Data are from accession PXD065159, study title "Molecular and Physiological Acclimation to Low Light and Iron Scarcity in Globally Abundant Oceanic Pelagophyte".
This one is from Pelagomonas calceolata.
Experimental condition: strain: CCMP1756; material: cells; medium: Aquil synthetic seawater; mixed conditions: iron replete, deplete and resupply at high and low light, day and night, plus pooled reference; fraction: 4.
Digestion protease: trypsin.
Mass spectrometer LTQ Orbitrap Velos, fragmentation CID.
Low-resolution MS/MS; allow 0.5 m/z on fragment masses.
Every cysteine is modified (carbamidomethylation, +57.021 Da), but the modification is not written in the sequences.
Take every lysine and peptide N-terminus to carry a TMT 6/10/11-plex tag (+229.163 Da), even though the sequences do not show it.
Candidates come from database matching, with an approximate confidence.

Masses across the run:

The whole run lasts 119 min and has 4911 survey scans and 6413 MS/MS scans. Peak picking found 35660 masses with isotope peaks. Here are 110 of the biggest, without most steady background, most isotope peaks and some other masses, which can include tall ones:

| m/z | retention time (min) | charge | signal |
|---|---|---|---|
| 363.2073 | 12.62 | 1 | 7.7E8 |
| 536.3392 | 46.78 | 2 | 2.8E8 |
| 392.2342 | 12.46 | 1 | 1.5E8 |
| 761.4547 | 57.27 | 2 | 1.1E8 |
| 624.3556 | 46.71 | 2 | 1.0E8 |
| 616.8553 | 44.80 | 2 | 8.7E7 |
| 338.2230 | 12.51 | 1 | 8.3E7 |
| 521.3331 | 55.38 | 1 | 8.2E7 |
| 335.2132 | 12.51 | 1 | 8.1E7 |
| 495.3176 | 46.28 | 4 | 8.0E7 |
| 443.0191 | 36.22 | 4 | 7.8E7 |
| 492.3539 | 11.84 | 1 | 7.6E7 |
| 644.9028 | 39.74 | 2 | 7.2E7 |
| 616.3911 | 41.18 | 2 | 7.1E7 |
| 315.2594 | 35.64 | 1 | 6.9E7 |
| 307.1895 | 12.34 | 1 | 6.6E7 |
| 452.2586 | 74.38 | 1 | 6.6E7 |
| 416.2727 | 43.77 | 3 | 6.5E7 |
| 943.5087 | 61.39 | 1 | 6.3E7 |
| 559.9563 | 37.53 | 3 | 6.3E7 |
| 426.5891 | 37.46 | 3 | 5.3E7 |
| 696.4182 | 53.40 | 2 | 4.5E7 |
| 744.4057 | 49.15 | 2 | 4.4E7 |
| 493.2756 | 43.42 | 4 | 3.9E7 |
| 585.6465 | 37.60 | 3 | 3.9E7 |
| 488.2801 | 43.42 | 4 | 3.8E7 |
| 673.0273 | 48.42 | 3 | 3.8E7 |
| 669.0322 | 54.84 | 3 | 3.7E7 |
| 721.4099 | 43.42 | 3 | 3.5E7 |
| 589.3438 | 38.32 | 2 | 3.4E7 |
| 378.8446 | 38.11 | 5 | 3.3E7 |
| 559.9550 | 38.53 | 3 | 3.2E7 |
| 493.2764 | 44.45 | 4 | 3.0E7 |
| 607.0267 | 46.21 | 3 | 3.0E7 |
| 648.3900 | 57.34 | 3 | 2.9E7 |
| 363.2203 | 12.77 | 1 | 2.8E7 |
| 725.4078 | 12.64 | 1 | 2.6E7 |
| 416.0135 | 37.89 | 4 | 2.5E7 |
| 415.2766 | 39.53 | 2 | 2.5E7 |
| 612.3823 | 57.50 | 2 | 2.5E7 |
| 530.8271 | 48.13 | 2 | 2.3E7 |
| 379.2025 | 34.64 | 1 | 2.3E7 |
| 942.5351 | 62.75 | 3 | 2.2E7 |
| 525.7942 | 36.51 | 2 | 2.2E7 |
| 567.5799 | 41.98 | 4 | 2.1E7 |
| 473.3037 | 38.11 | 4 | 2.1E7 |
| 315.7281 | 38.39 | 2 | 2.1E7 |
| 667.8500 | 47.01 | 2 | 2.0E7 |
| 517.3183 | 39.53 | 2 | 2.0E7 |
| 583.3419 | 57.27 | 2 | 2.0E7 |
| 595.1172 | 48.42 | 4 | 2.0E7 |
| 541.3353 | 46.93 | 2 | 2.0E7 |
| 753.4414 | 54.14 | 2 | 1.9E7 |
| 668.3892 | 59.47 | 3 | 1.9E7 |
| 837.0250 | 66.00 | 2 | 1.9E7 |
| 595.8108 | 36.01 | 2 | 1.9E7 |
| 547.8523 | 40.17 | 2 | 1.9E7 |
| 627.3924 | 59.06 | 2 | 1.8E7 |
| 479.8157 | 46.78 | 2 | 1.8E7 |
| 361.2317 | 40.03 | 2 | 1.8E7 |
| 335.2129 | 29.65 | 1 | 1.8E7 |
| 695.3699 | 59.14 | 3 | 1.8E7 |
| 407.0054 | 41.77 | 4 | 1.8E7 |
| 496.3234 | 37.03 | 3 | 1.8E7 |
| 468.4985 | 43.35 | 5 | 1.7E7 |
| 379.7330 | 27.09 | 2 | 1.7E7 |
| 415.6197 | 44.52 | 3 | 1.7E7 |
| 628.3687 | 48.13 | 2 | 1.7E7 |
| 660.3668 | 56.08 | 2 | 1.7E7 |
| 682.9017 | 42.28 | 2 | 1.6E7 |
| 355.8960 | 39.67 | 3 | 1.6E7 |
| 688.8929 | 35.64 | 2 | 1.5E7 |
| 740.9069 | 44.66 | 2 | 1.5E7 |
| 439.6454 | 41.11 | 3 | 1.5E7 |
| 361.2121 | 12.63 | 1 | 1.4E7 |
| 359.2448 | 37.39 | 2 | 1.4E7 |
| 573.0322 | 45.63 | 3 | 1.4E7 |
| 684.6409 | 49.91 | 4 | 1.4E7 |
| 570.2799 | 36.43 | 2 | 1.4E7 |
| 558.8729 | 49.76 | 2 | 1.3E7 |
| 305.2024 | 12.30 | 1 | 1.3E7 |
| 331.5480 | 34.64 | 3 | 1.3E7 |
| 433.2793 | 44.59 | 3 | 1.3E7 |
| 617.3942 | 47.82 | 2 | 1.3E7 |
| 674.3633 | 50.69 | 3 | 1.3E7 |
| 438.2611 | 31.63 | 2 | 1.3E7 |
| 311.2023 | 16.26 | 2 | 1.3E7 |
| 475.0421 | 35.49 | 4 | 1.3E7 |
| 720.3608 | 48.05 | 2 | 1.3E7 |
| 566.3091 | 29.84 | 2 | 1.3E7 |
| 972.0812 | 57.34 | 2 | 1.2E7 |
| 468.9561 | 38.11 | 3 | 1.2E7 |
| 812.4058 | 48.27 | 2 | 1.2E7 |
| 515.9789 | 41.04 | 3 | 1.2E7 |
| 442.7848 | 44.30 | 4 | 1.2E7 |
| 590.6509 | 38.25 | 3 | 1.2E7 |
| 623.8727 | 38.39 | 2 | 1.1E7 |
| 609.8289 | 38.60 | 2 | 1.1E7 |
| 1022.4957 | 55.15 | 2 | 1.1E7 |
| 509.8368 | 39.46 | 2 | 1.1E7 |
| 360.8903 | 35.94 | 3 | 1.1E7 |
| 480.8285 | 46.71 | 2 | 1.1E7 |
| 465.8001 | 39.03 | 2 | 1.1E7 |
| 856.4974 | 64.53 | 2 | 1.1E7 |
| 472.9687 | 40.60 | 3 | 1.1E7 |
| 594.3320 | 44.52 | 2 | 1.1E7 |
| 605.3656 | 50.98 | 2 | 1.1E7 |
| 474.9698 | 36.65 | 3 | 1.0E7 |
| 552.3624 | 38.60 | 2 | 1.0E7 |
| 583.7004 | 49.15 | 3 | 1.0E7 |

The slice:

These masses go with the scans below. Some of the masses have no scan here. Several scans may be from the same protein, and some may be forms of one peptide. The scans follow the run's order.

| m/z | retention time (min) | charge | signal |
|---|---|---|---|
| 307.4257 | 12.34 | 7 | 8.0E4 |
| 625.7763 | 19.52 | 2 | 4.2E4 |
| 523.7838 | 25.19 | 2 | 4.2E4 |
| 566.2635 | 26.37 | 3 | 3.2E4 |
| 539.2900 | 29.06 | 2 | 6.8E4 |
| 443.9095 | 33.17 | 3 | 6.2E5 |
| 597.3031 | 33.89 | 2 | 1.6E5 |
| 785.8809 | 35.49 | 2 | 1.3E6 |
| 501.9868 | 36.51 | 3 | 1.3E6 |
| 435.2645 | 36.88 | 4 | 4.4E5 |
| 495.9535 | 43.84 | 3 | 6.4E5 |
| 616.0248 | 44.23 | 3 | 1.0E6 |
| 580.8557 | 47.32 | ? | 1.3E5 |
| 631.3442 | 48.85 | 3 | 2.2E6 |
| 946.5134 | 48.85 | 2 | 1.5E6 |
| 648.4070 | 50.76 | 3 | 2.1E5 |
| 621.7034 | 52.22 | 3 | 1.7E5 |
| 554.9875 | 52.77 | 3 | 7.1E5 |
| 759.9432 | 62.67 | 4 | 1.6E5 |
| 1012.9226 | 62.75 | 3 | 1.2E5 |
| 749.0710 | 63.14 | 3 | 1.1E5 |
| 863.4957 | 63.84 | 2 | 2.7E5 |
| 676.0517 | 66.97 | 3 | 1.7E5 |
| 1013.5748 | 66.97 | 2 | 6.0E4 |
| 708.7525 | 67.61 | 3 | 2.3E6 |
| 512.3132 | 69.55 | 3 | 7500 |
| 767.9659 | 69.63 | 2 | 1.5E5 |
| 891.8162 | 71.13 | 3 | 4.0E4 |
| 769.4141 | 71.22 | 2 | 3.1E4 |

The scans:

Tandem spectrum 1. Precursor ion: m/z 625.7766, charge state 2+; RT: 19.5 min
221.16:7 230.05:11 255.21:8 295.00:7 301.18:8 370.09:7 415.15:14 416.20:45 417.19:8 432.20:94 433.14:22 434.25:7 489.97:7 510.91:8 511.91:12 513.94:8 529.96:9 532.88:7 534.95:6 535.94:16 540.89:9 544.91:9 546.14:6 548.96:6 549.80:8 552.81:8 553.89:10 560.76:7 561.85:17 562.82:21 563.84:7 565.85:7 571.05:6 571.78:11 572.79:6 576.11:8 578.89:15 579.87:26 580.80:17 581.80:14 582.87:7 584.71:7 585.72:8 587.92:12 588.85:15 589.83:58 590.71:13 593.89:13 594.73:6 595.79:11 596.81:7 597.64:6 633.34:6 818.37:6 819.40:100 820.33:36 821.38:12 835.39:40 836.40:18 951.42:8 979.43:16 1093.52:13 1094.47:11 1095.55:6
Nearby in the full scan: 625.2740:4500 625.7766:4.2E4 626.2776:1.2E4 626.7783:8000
Matched peaks: {"432.20": "y3", "835.39": "y7", "301.18": "b1", "416.20": "b2", "633.34": "b4", "819.40": "b6", "979.43": "b7", "255.21": "y2-NH3", "415.15": "y3-NH3", "818.37": "y7-NH3", "951.42": "a7", "417.19": "b2 iso1", "433.14": "y3 iso1", "820.33": "b6 iso1", "836.40": "y7 iso1"}
Plausible peptides:
#1 ADGCADCPR: secure, 98%

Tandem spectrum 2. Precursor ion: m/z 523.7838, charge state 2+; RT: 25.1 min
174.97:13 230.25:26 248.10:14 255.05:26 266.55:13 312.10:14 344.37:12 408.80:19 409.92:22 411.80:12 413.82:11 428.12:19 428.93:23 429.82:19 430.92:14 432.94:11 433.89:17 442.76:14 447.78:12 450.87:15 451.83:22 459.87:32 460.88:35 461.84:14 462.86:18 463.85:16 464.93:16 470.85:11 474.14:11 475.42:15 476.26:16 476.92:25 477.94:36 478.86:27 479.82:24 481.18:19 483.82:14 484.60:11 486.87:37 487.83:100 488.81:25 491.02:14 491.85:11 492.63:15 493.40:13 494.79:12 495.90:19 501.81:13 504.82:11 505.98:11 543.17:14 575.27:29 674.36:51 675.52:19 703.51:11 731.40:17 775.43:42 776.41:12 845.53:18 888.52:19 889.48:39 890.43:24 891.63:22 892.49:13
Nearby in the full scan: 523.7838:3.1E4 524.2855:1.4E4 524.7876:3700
Matched peaks: {"174.97": "y1", "543.17": "y5", "703.51": "y6", "344.37": "b1", "575.27": "b3", "674.36": "b4", "775.43": "b5", "476.26": "a2", "675.52": "b4 iso1", "776.41": "b5 iso1"}
Plausible peptides:
#1 NCAVTPR: probable, 85%

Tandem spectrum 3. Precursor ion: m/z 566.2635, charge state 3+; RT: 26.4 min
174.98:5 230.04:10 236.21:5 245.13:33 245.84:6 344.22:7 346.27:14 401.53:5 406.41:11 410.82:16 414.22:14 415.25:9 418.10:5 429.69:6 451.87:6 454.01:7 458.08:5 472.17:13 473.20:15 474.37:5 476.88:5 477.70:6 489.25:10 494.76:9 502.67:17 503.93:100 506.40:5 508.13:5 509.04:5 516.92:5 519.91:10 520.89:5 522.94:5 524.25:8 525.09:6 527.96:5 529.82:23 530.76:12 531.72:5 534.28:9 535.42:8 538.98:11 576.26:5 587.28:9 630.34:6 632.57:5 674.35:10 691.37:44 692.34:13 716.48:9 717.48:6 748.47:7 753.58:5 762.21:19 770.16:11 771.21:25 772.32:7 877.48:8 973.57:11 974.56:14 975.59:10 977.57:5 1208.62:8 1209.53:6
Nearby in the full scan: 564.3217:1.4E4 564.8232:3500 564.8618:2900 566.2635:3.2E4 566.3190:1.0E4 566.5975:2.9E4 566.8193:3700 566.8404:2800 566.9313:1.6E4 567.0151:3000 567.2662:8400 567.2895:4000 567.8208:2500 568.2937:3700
Matched peaks: {"174.98": "y1", "489.25": "y4", "245.13": "y4 2+", "410.82": "y7 2+", "418.10": "b2", "576.26": "b4", "748.47": "b6", "877.48": "b7", "1208.62": "b10", "762.21": "b13 2+", "587.28": "y5-NH3", "346.27": "y6 2+ or b5 2+", "494.76": "b8-H2O 2+ or y9-H2O 2+", "503.93": "y9 2+ or b8 2+", "674.35": "y6-NH3 or b5-NH3", "691.37": "y6 or b5", "1209.53": "b10 iso1"}
Plausible peptides:
#1 GMGTDGEESDTGRR: probable, 95%

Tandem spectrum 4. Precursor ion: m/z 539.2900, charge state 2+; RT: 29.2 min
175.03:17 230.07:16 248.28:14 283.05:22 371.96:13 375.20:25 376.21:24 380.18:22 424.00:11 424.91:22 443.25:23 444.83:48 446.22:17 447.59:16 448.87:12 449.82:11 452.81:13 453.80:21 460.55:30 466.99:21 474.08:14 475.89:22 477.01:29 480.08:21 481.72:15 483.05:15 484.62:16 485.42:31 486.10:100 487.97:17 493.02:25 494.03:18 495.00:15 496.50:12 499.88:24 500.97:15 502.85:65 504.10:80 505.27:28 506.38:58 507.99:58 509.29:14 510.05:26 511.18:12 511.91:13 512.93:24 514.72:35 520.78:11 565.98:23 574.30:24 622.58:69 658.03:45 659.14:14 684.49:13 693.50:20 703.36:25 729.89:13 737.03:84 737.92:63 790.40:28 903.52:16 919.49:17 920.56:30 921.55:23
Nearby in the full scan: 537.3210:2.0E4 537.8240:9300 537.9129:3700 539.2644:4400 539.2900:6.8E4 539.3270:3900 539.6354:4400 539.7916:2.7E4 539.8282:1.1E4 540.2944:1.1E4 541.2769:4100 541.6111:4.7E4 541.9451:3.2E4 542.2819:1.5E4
Matched peaks: {"175.03": "y1", "375.20": "y3", "504.10": "y4", "574.30": "b3", "703.36": "b4", "790.40": "b5", "903.52": "b6", "505.27": "y4 iso1"}
Plausible peptides:
#1 SQEESLR: uncertain, 45%

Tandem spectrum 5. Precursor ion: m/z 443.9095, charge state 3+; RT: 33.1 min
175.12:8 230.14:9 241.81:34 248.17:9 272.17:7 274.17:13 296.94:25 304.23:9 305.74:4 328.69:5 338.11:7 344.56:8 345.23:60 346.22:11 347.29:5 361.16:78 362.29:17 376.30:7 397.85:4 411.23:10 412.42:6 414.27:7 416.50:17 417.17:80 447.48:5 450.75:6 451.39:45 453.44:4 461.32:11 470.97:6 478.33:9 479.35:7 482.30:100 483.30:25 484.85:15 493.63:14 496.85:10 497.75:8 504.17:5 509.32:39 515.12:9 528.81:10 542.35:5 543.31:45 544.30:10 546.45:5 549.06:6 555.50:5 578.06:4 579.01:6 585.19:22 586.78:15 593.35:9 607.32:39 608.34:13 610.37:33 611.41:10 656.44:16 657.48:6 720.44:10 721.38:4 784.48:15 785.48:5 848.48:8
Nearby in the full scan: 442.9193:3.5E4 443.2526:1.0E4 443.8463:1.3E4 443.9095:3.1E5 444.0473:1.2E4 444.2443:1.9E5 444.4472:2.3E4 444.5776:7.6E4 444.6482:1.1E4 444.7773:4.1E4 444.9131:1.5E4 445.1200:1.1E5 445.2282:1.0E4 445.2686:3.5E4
Matched peaks: {"175.12": "y1", "274.17": "y2", "345.23": "y3", "482.30": "y4", "241.81": "y4 2+", "610.37": "y5", "305.74": "y5 2+", "478.33": "b2", "607.32": "b3", "720.44": "b4", "361.16": "b4 2+", "848.48": "b5", "493.63": "b6 2+", "528.81": "b7 2+", "593.35": "y5-NH3", "483.30": "y4 iso1", "608.34": "b3 iso1", "611.41": "y5 iso1", "721.38": "b4 iso1"}
Plausible peptides:
#1 TM[Oxidation]ELQHAVR: probable, 95%

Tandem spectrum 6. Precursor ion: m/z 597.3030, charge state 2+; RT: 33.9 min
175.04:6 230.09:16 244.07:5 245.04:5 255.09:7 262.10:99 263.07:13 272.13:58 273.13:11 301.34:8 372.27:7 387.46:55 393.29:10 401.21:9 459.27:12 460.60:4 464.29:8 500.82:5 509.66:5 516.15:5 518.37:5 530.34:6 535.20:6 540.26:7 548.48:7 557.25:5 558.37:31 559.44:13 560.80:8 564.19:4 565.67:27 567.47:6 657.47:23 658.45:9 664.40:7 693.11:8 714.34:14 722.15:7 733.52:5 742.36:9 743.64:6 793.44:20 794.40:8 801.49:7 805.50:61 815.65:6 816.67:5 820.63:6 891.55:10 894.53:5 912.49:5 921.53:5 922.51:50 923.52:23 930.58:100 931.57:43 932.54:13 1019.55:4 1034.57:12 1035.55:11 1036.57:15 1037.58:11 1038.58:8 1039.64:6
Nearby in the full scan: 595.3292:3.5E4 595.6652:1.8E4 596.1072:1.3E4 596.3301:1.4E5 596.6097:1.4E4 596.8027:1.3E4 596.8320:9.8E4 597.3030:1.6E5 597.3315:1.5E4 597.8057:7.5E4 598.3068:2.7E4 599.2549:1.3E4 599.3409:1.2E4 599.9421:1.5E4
Matched peaks: {"175.04": "y1", "272.13": "y2", "401.21": "y3", "530.34": "y4", "301.34": "y5 2+", "801.49": "y7", "393.29": "b1", "464.29": "b2", "664.40": "b4", "793.44": "b5", "922.51": "b6", "1019.55": "b7", "255.09": "y2-NH3", "894.53": "a6", "794.40": "b5 iso1", "923.52": "b6 iso1"}
Plausible peptides:
#1 YAEAEEPR: probable, 95%

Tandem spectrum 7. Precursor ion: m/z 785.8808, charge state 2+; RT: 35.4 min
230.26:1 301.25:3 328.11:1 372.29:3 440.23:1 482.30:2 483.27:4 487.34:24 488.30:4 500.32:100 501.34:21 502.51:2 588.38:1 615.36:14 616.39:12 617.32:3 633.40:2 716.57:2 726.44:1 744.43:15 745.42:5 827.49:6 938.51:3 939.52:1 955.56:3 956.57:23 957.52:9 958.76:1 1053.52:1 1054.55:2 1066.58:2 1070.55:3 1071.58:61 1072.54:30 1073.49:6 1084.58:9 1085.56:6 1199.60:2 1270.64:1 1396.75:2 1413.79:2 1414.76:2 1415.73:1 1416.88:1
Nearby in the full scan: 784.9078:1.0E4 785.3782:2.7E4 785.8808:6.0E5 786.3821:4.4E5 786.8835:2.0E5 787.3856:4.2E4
Matched peaks: {"500.32": "y4", "615.36": "y5", "827.49": "y7", "955.56": "y8", "1084.58": "y9", "301.25": "b1", "372.29": "b2", "487.34": "b3", "616.39": "b4", "744.43": "b5", "956.57": "b7", "1071.58": "b8", "1396.75": "b11", "483.27": "y4-NH3", "1066.58": "y9-H2O", "726.44": "b5-H2O", "1053.52": "b8-H2O", "1054.55": "b8-NH3", "716.57": "a5", "488.30": "b3 iso1", "501.34": "y4 iso1", "617.32": "b4 iso1", "745.42": "b5 iso1", "957.52": "b7 iso1", "1072.54": "b8 iso1", "1085.56": "y9 iso1"}
Plausible peptides:
#1 AADEQPDDPVER: secure, 99%

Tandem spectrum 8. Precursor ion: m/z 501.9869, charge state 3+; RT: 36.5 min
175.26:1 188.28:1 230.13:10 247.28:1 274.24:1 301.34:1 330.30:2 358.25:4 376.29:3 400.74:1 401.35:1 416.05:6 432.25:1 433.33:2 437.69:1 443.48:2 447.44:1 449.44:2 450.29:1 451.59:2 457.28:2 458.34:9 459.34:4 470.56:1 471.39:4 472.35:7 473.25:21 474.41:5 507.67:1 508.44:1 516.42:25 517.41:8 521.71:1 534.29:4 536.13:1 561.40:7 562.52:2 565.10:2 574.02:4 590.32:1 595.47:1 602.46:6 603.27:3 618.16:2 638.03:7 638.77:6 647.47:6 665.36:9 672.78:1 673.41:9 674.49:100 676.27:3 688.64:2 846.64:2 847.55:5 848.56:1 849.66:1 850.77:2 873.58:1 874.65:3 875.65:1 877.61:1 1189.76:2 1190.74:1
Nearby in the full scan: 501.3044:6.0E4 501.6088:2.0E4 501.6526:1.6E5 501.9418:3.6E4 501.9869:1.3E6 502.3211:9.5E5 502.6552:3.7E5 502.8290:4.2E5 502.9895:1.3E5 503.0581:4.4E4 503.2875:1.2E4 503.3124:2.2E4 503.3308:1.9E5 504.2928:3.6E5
Matched peaks: {"376.29": "y1", "433.33": "y2", "561.40": "y4", "674.49": "y5", "516.42": "y6 2+", "574.02": "y7 2+", "602.46": "y8 2+", "473.25": "b3", "416.05": "b4 2+", "474.41": "b3 iso1", "562.52": "y4 iso1"}
Plausible peptides:
#1 AGDKIAGGK: secure, 99%

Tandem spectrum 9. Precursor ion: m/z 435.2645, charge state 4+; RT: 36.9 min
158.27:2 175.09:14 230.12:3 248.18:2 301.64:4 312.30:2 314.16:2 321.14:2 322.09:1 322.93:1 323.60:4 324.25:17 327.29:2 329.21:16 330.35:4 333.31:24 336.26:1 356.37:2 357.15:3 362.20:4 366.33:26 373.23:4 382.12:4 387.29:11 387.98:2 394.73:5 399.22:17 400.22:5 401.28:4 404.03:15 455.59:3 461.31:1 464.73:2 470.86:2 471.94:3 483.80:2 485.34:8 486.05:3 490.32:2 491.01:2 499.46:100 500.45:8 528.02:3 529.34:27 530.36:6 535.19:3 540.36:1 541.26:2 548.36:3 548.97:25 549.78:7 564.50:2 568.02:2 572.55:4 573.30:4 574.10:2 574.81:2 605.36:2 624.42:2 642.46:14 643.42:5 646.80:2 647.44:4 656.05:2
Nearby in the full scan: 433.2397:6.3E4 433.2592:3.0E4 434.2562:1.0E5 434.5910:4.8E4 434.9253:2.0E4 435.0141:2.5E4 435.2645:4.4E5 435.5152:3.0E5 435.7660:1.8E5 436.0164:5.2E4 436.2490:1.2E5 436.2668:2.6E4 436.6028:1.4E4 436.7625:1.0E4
Matched peaks: {"175.09": "y1", "329.21": "y3", "529.34": "y5", "642.46": "y6", "387.29": "b3 2+", "499.46": "b5 2+", "548.97": "b6 2+", "404.03": "b7 3+", "530.36": "y5 iso1", "643.42": "y6 iso1"}
Plausible peptides:
#1 KGESHVLTVPGR: probable, 90%

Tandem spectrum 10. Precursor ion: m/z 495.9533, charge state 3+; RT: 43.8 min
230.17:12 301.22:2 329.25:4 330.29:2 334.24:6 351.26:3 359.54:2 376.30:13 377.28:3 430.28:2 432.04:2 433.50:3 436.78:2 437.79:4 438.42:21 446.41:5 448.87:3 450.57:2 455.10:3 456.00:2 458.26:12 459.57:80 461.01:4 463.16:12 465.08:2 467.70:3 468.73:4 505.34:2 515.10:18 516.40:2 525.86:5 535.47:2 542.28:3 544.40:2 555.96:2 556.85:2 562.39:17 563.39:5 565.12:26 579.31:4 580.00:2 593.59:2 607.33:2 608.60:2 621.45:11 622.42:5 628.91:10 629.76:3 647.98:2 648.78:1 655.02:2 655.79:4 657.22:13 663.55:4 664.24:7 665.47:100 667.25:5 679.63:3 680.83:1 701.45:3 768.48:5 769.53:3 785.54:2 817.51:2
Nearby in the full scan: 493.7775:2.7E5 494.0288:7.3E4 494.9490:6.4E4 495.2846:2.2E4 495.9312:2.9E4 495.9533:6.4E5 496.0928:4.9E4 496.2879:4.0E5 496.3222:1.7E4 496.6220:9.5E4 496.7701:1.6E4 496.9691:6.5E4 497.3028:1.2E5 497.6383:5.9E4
Matched peaks: {"376.30": "y1", "505.34": "y2", "562.39": "y3", "515.10": "y6 2+", "579.31": "y7 2+", "329.25": "b1", "458.26": "b2", "621.45": "b3", "768.48": "b4", "463.16": "b5 2+", "555.96": "b7 2+", "544.40": "y3-H2O", "377.28": "y1 iso1", "563.39": "y3 iso1", "622.42": "b3 iso1", "769.53": "b4 iso1"}
Plausible peptides:
#1 VEYFRGEK: secure, 99%

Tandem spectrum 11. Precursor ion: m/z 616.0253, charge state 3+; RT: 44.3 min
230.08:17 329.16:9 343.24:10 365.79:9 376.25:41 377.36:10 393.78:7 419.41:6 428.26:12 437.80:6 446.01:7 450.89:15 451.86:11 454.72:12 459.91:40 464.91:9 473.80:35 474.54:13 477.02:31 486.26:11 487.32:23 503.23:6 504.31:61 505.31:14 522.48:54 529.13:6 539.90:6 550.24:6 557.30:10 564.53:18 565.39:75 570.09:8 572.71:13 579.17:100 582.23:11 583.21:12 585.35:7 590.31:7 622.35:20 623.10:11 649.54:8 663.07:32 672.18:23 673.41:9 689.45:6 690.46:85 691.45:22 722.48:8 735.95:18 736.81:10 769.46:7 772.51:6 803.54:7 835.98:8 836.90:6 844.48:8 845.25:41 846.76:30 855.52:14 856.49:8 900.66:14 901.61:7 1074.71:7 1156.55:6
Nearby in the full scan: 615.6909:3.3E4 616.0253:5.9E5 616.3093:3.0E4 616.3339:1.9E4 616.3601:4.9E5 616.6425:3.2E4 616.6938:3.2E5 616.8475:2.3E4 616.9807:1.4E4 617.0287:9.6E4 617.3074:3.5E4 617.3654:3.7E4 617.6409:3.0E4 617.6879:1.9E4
Matched peaks: {"376.25": "y1", "504.31": "y2", "690.46": "y4", "803.54": "y5", "900.66": "y6", "450.89": "y6 2+", "343.24": "b1", "393.78": "b5 2+", "473.80": "b6 2+", "522.48": "b7 2+", "1156.55": "b8", "579.17": "b8 2+", "622.35": "b9 2+", "672.18": "b10 2+", "735.95": "b11 2+", "486.26": "y2-H2O", "487.32": "y2-NH3", "585.35": "y3-H2O", "769.46": "b5-NH3", "464.91": "b6-H2O 2+", "663.07": "b10-H2O 2+", "377.36": "y1 iso1", "505.31": "y2 iso1", "691.45": "y4 iso1", "901.61": "y6 iso1"}
Plausible peptides:
#1 LRGETCPLSVQK: secure, 99%

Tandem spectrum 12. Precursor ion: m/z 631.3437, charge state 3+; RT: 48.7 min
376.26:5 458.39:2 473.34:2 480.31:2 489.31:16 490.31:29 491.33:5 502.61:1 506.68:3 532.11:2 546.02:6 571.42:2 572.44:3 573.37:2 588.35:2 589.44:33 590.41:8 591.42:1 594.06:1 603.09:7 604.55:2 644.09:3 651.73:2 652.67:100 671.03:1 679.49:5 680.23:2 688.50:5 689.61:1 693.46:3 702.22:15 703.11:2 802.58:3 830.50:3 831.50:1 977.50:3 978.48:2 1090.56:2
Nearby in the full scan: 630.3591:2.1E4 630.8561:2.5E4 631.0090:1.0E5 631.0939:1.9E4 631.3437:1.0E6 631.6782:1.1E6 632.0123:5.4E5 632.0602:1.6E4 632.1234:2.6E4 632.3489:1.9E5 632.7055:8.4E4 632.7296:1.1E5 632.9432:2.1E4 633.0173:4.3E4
Matched peaks: {"376.26": "y1", "490.31": "y2", "589.44": "y3", "688.50": "y4", "802.58": "y5", "573.37": "b3", "830.50": "b5", "977.50": "b6", "489.31": "b6 2+", "1090.56": "b7", "546.02": "b7 2+", "603.09": "b8 2+", "652.67": "b9 2+", "702.22": "b10 2+", "572.44": "y3-NH3", "491.33": "y2 iso1", "590.41": "y3 iso1", "689.61": "y4 iso1", "831.50": "b5 iso1", "978.48": "b6 iso1"}
Plausible peptides:
#1 EVDEQM[Oxidation]LNVVNK: secure, 99%

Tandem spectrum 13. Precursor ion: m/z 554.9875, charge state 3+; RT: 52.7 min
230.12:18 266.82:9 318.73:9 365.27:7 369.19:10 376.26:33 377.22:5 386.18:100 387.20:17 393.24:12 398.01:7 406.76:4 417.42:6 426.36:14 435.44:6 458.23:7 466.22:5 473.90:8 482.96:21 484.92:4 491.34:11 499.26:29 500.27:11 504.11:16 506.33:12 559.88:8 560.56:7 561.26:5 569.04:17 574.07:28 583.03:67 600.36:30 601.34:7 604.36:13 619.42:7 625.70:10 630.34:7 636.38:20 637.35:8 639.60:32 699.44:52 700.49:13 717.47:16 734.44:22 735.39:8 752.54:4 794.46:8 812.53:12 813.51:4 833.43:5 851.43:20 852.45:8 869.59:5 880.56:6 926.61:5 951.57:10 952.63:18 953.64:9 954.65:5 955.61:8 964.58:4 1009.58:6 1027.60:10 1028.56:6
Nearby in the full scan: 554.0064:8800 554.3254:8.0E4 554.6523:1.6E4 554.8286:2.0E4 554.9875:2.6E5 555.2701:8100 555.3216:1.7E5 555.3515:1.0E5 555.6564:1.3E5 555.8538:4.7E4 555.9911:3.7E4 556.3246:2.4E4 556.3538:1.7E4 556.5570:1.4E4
Matched peaks: {"386.18": "y4", "499.26": "y5", "636.38": "y6", "318.73": "y6 2+", "851.43": "y9", "964.58": "y10", "482.96": "y10 2+", "458.23": "b2", "600.36": "b4", "699.44": "b5", "812.53": "b6", "869.59": "b7", "926.61": "b8", "1027.60": "b9", "583.03": "b10 2+", "639.60": "b11 2+", "619.42": "y6-NH3", "833.43": "y9-H2O", "473.90": "y10-H2O 2+", "1009.58": "b9-H2O", "574.07": "b10-H2O 2+", "630.34": "b11-H2O 2+", "369.19": "y7 2+ or y4-NH3", "426.36": "y9 2+ or b7-H2O 2+", "387.20": "y4 iso1", "500.27": "y5 iso1", "601.34": "b4 iso1", "637.35": "y6 iso1", "700.49": "b5 iso1", "813.51": "b6 iso1", "852.45": "y9 iso1", "1028.56": "b9 iso1"}
Plausible peptides:
#1 LDAAVLGGTHIPGGR: secure, 99%

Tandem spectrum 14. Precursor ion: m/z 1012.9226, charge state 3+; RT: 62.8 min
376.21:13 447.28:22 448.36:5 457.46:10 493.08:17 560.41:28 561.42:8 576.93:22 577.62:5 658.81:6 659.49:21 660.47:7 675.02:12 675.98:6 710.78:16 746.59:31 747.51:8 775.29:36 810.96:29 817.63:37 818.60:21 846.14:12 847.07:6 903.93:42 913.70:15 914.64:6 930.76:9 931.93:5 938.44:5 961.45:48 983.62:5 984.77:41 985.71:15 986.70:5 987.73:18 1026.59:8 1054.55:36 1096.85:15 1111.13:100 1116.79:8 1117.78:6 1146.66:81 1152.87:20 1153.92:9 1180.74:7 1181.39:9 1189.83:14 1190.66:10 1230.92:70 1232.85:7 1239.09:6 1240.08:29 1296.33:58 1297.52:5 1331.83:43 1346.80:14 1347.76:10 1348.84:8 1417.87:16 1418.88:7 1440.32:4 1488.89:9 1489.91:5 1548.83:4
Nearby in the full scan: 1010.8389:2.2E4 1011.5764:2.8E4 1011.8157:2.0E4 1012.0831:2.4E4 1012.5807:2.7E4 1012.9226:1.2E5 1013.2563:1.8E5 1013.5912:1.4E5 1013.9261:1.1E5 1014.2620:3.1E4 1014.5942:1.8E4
Matched peaks: {"376.21": "y1", "447.28": "y2", "560.41": "y3", "659.49": "y4", "746.59": "y5", "817.63": "y6", "930.76": "y7", "987.73": "y8", "1116.79": "y9", "1346.80": "y11", "1417.87": "y12", "1488.89": "y13", "913.70": "b5", "457.46": "b5 2+", "984.77": "b6", "493.08": "b6 2+", "1152.87": "b8", "576.93": "b8 2+", "675.02": "b10 2+", "710.78": "b11 2+", "775.29": "b12 2+", "810.96": "b13 2+", "846.14": "b14 2+", "903.93": "b15 2+", "961.45": "b16 2+", "1054.55": "b18 2+", "1189.83": "b21 2+", "1232.85": "b9-NH3", "1180.74": "b21-H2O 2+", "448.36": "y2 iso1", "561.42": "y3 iso1", "660.47": "y4 iso1", "747.51": "y5 iso1", "818.60": "y6 iso1", "914.64": "b5 iso1", "931.93": "y7 iso1", "985.71": "b6 iso1", "1117.78": "y9 iso1", "1153.92": "b8 iso1", "1347.76": "y11 iso1", "1418.88": "y12 iso1", "1489.91": "y13 iso1"}
Plausible peptides:
#1 KLAAAAPAPVAEAADDEGLASVLAK: secure, 99%

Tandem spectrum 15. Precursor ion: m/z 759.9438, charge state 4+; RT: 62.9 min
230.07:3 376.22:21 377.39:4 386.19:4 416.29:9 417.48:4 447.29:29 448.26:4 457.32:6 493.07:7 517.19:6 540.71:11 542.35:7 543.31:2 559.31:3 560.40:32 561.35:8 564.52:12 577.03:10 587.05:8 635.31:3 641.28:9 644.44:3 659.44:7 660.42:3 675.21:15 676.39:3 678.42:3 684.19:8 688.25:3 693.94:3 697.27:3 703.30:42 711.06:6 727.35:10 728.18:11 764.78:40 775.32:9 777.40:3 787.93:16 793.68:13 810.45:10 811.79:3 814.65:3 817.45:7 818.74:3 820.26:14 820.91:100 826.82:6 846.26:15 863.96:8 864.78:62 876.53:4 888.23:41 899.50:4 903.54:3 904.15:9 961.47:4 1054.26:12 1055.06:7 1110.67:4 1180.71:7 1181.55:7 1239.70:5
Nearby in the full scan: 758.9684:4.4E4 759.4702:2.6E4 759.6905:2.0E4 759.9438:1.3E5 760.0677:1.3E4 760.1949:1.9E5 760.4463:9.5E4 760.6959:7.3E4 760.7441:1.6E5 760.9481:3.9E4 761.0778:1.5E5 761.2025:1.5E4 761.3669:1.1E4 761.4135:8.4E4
The same neutral mass as scan 14, at another charge and at about the same time. The peaks in common include that scan's b14 2+, b15 2+, b18 2+, y1, y2, y3, y4 and y6.
Matched peaks: {"376.22": "y1", "447.29": "y2", "560.40": "y3", "659.44": "y4", "817.45": "y6", "577.03": "b8 2+", "675.21": "b10 2+", "775.32": "b12 2+", "810.45": "b13 2+", "846.26": "b14 2+", "903.54": "b15 2+", "1054.26": "b18 2+", "1110.67": "b19 2+", "542.35": "y3-H2O", "377.39": "y1 iso1", "448.26": "y2 iso1", "561.35": "y3 iso1", "660.42": "y4 iso1"}
Plausible peptides:
#1 KLAAAAPAPVAEAADDEGLASVLAK: secure, 99%

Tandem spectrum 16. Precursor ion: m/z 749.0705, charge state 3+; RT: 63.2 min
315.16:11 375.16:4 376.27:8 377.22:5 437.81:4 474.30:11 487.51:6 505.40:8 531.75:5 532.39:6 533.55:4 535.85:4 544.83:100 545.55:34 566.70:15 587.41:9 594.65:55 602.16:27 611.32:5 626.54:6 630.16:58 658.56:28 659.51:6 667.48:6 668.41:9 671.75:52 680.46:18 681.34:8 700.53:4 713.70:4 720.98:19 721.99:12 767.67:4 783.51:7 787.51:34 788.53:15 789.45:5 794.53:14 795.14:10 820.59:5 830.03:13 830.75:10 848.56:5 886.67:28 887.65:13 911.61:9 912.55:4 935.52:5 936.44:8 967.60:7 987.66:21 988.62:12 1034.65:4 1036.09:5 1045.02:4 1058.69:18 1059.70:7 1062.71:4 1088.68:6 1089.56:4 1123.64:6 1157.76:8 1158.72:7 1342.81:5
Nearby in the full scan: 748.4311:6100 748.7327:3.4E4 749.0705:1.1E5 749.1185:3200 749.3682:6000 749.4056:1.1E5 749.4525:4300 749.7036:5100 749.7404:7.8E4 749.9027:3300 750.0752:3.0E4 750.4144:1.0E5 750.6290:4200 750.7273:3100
Matched peaks: {"375.16": "y3", "474.30": "y4", "587.41": "y5", "658.56": "y6", "987.66": "y9", "1058.69": "y10", "1157.76": "y11", "315.16": "b4 2+", "437.81": "b7 2+", "487.51": "b8 2+", "1088.68": "b9", "544.83": "b9 2+", "594.65": "b10 2+", "630.16": "b11 2+", "680.46": "b12 2+", "794.53": "b14 2+", "830.03": "b15 2+", "936.44": "b17 2+", "1036.09": "b19 2+", "1342.81": "b12-NH3", "720.98": "b13-H2O 2+ or y14-H2O 2+", "787.51": "y7 or b6", "886.67": "y8 or b16 2+", "659.51": "y6 iso1", "988.62": "y9 iso1", "1059.70": "y10 iso1", "1089.56": "b9 iso1", "1158.72": "y11 iso1"}
Plausible peptides:
#1 ARGDSASVDVATVEALVAER: secure, 99%

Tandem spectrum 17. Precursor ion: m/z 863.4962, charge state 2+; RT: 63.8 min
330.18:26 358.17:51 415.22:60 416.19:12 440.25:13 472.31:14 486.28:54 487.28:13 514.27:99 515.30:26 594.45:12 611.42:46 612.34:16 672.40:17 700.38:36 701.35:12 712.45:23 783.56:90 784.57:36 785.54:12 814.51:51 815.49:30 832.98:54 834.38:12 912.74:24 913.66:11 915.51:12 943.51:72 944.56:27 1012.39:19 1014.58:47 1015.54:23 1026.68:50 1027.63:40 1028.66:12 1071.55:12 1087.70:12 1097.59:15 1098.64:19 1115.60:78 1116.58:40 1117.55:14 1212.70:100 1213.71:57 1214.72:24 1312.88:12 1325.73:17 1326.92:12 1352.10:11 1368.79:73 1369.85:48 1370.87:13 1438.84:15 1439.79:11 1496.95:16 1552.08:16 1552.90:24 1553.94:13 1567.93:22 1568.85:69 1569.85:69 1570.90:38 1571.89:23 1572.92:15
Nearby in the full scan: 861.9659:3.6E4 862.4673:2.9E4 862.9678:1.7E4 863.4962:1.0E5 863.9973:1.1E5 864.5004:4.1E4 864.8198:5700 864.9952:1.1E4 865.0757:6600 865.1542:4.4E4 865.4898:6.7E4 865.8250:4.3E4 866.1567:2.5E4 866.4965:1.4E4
Matched peaks: {"611.42": "y5", "712.45": "y6", "783.56": "y7", "1026.68": "y9", "1212.70": "y10", "1368.79": "y12", "358.17": "b1", "415.22": "b2", "700.38": "b4", "814.51": "b5", "943.51": "b6", "1014.58": "b7", "1115.60": "b8", "1325.73": "b10", "1438.84": "b11", "594.45": "y5-NH3", "1097.59": "b8-H2O", "1098.64": "b8-NH3", "330.18": "a1", "486.28": "a3", "672.40": "a4", "915.51": "a6", "514.27": "b3 or y4", "416.19": "b2 iso1", "612.34": "y5 iso1", "701.35": "b4 iso1", "784.57": "y7 iso1", "815.49": "b5 iso1", "944.56": "b6 iso1", "1015.54": "b7 iso1", "1027.63": "y9 iso1", "1116.58": "b8 iso1", "1213.71": "y10 iso1", "1326.92": "b10 iso1", "1369.85": "y12 iso1", "1439.79": "b11 iso1"}
Plausible peptides:
#1 QGVWNEATPLLIR: secure, 99%

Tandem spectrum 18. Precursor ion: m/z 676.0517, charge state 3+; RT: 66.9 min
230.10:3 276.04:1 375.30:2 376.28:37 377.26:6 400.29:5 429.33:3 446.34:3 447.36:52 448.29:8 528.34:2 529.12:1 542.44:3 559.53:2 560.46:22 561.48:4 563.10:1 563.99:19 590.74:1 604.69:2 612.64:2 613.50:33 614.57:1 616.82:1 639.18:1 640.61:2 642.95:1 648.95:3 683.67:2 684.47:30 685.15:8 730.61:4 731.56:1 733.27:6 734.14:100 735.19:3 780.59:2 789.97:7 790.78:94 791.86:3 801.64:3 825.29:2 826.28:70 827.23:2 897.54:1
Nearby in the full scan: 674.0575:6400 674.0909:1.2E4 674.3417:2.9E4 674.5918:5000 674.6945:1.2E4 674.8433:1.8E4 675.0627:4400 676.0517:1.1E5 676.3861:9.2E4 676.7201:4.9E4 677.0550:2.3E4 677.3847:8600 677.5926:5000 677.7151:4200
Matched peaks: {"376.28": "y1", "447.36": "y2", "560.46": "y3", "730.61": "y5", "801.64": "y6", "400.29": "b2", "563.99": "b9 2+", "613.50": "b10 2+", "648.95": "b11 2+", "684.47": "b12 2+", "734.14": "b13 2+", "790.78": "b14 2+", "826.28": "b15 2+", "429.33": "y2-H2O", "542.44": "y3-H2O", "377.26": "y1 iso1", "448.29": "y2 iso1", "561.48": "y3 iso1", "731.56": "y5 iso1"}
Plausible peptides:
#1 AVPPDACDAVAAVLAK: probable, 90%

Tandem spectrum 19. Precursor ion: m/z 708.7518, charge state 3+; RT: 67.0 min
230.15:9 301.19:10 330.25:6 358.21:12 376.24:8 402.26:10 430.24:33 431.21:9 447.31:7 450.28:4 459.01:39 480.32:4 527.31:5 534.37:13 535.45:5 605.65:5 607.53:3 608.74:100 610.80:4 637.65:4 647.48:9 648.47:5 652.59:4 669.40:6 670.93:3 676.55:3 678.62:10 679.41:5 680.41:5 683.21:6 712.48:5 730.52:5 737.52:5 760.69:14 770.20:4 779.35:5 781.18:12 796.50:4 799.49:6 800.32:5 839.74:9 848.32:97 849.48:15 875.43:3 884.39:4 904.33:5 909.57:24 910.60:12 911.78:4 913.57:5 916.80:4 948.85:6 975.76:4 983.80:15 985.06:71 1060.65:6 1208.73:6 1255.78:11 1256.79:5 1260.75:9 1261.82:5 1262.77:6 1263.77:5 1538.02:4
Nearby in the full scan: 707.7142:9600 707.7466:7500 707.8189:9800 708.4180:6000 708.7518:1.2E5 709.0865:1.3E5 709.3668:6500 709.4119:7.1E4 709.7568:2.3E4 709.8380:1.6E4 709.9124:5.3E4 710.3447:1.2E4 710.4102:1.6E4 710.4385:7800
Matched peaks: nothing assigned
Plausible peptides: unknown

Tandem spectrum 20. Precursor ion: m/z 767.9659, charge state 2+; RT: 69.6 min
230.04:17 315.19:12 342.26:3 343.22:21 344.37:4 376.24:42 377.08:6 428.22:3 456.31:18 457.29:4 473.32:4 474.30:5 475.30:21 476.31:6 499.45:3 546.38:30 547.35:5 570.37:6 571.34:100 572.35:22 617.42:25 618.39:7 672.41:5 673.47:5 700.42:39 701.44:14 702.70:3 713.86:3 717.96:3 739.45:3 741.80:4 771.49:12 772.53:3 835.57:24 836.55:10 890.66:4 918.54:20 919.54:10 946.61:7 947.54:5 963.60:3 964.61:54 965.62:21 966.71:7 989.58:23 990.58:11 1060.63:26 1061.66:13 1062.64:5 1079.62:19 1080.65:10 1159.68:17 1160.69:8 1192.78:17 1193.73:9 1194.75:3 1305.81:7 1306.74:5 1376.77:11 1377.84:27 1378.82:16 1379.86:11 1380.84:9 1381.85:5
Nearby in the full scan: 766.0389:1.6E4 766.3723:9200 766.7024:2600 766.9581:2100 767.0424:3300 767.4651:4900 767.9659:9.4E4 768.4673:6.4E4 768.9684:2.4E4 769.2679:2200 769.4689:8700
Matched peaks: {"376.24": "y1", "475.30": "y2", "546.38": "y3", "617.42": "y4", "835.57": "y6", "964.61": "y7", "1079.62": "y8", "1192.78": "y9", "343.22": "b1", "456.31": "b2", "571.34": "b3", "700.42": "b4", "771.49": "b5", "918.54": "b6", "989.58": "b7", "1060.63": "b8", "1159.68": "b9", "946.61": "y7-H2O", "315.19": "a1", "428.22": "a2", "672.41": "a4", "377.08": "y1 iso1", "476.31": "y2 iso1", "547.35": "y3 iso1", "572.35": "b3 iso1", "618.39": "y4 iso1", "701.44": "b4 iso1", "772.53": "b5 iso1", "836.55": "y6 iso1", "919.54": "b6 iso1", "965.62": "y7 iso1", "990.58": "b7 iso1", "1061.66": "b8 iso1", "1080.65": "y8 iso1", "1160.69": "b9 iso1", "1193.73": "y9 iso1"}
Plausible peptides:
#1 LLDEAFAAVK: secure, 99%

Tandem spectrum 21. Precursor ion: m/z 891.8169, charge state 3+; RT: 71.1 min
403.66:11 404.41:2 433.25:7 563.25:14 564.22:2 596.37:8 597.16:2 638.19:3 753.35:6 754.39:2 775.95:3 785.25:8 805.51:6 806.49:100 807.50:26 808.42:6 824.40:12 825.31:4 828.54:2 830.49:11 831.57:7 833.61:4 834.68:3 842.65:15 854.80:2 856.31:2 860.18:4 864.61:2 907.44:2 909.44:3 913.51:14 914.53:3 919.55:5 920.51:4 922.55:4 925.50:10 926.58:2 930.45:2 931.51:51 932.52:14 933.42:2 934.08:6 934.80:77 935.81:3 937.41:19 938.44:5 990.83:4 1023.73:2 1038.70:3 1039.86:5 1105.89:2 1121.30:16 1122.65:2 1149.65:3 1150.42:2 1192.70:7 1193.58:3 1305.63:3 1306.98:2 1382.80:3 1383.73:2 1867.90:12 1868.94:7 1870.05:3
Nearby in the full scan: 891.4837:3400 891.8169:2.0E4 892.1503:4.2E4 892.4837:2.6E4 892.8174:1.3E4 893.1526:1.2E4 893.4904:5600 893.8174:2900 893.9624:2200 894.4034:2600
Matched peaks: {"433.25": "y2", "596.37": "y3", "806.49": "y5", "403.66": "y5 2+", "919.55": "y6", "922.55": "y14 2+", "563.25": "b3", "830.49": "b6", "931.51": "b7", "1382.80": "b11", "785.25": "b12 2+", "842.65": "b13 2+", "1867.90": "b15", "934.80": "b15 2+", "1121.30": "b18 2+", "1149.65": "b19 2+", "775.95": "b12-H2O 2+", "833.61": "b13-H2O 2+", "925.50": "b15-H2O 2+", "913.51": "b7-H2O or y14-H2O 2+", "564.22": "b3 iso1", "807.50": "y5 iso1", "831.57": "b6 iso1", "932.52": "b7 iso1", "1383.73": "b11 iso1", "1868.94": "b15 iso1"}
Plausible peptides:
#1 GFEPGLTPPEQWDAIPLYGK: secure, 99%

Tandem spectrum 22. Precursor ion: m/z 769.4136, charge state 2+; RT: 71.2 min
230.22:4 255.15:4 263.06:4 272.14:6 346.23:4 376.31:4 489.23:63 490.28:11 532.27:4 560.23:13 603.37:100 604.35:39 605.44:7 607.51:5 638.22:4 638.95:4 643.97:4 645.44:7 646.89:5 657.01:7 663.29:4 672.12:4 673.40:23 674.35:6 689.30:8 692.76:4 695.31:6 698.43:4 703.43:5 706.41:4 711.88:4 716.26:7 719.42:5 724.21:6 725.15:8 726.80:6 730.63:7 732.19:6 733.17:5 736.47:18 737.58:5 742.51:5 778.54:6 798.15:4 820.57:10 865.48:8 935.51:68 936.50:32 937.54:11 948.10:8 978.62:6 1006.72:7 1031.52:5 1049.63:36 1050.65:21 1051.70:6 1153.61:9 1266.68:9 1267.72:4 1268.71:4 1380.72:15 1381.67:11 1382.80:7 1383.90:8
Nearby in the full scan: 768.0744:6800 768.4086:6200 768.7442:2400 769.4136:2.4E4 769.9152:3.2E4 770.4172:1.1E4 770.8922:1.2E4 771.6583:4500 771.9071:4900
Matched peaks: {"272.14": "y2", "603.37": "y5", "865.48": "y7", "1049.63": "y9", "489.23": "b3", "560.23": "b4", "673.40": "b5", "820.57": "b6", "935.51": "b7", "1153.61": "b9", "1266.68": "b10", "255.15": "y2-NH3", "1031.52": "y9-H2O", "346.23": "a2", "645.44": "a5", "490.28": "b3 iso1", "604.35": "y5 iso1", "674.35": "b5 iso1", "936.50": "b7 iso1", "1050.65": "y9 iso1", "1267.72": "b10 iso1"}
Plausible peptides:
#1 GSDAIFDAFLPR: secure, 99%

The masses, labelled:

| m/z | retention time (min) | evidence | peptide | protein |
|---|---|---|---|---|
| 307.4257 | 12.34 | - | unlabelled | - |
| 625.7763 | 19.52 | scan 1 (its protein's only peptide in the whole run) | ADGCADCPR | Tyrosine-protein kinase ephrin type A/B receptor-like domain-containing protein (A0A7S3ZY10) (rests on one peptide) |
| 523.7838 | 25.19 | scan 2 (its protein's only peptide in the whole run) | NCAVTPR | Uncharacterized protein (A0A7S4A7K2) (rests on one peptide) |
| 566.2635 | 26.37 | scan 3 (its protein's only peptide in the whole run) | GMGTDGEESDTGRR | CNNM transmembrane domain-containing protein (A0A7S3ZR18) (rests on one peptide) |
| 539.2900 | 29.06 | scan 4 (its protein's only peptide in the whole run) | SQEESLR (only a guess) | NACHT domain-containing protein (A0A7S4A0W9), if the peptide is right (rests on one peptide) |
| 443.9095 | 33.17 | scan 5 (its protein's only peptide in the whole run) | TM[Oxidation]ELQHAVR | ATP synthase subunit b (A0A7S3ZNE8) (rests on one peptide) |
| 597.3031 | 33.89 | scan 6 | YAEAEEPR | Sec1 family domain-containing protein 1 (A0A8J2SXQ4) |
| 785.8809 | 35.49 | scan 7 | AADEQPDDPVER | P-type Ca(2+) transporter (A0A7S3ZSM2) |
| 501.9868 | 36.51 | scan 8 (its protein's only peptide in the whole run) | AGDKIAGGK | Geranylgeranyl diphosphate reductase, chloroplastic (A0A8J2WL41) (rests on one peptide) |
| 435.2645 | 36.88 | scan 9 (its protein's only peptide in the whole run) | KGESHVLTVPGR | Cytosol aminopeptidase domain-containing protein (A0A7S3ZU80) (rests on one peptide) |
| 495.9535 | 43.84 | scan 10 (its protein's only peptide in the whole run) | VEYFRGEK | Translocation protein SEC62 (A0A8J2WWS6) (rests on one peptide) |
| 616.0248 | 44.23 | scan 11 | LRGETCPLSVQK | Uncharacterized protein (A0A8J2SVE7) |
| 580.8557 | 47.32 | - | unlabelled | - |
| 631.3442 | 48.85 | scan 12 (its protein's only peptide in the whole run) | EVDEQM[Oxidation]LNVVNK | Tubulin beta chain (A0A6S8X193) (rests on one peptide) |
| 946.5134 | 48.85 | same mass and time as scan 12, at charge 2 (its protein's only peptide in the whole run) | EVDEQM[Oxidation]LNVVNK | Tubulin beta chain (A0A6S8X193) (rests on one peptide) |
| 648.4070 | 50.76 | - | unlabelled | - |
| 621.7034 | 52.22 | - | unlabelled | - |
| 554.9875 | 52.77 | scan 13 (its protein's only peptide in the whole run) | LDAAVLGGTHIPGGR | Uncharacterized protein (A0A8J2SEN4) (rests on one peptide) |
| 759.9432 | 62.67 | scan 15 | KLAAAAPAPVAEAADDEGLASVLAK | Sec1 family domain-containing protein 1 (A0A8J2SXQ4) |
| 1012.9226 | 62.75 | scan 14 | KLAAAAPAPVAEAADDEGLASVLAK | Sec1 family domain-containing protein 1 (A0A8J2SXQ4) |
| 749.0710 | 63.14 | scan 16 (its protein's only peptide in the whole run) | ARGDSASVDVATVEALVAER | SAP domain-containing protein (A0A7S3ZT26) (rests on one peptide) |
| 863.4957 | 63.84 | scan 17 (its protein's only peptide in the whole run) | QGVWNEATPLLIR | Uncharacterized protein (A0A7S4A2A4) (rests on one peptide) |
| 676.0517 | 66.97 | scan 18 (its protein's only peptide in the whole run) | AVPPDACDAVAAVLAK | TOG domain-containing protein (A0A7S4E5T3) (rests on one peptide) |
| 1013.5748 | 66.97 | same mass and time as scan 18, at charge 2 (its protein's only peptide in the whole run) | AVPPDACDAVAAVLAK | TOG domain-containing protein (A0A7S4E5T3) (rests on one peptide) |
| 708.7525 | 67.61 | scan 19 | unlabelled | - |
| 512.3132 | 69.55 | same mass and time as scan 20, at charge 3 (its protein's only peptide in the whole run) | LLDEAFAAVK | Uncharacterized protein (A0A8J2SHL4) (rests on one peptide) |
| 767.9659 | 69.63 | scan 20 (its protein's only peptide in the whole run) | LLDEAFAAVK | Uncharacterized protein (A0A8J2SHL4) (rests on one peptide) |
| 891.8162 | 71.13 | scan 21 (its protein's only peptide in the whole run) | GFEPGLTPPEQWDAIPLYGK | Uncharacterized protein (A0A8J2SDU7) (rests on one peptide) |
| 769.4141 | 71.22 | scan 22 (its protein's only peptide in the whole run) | GSDAIFDAFLPR | alpha-1,3-mannosyl-glycoprotein 2-beta-N-acetylglucosaminyltransferase (A0A8J2X2M4) (rests on one peptide) |

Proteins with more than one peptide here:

- Scans 6, 14 and 15: 2 peptides of Sec1 family domain-containing protein 1 (PECAL_4P27680, A0A8J2SXQ4). These scans cover residues 381-388 and 457-481 of its 607 residues.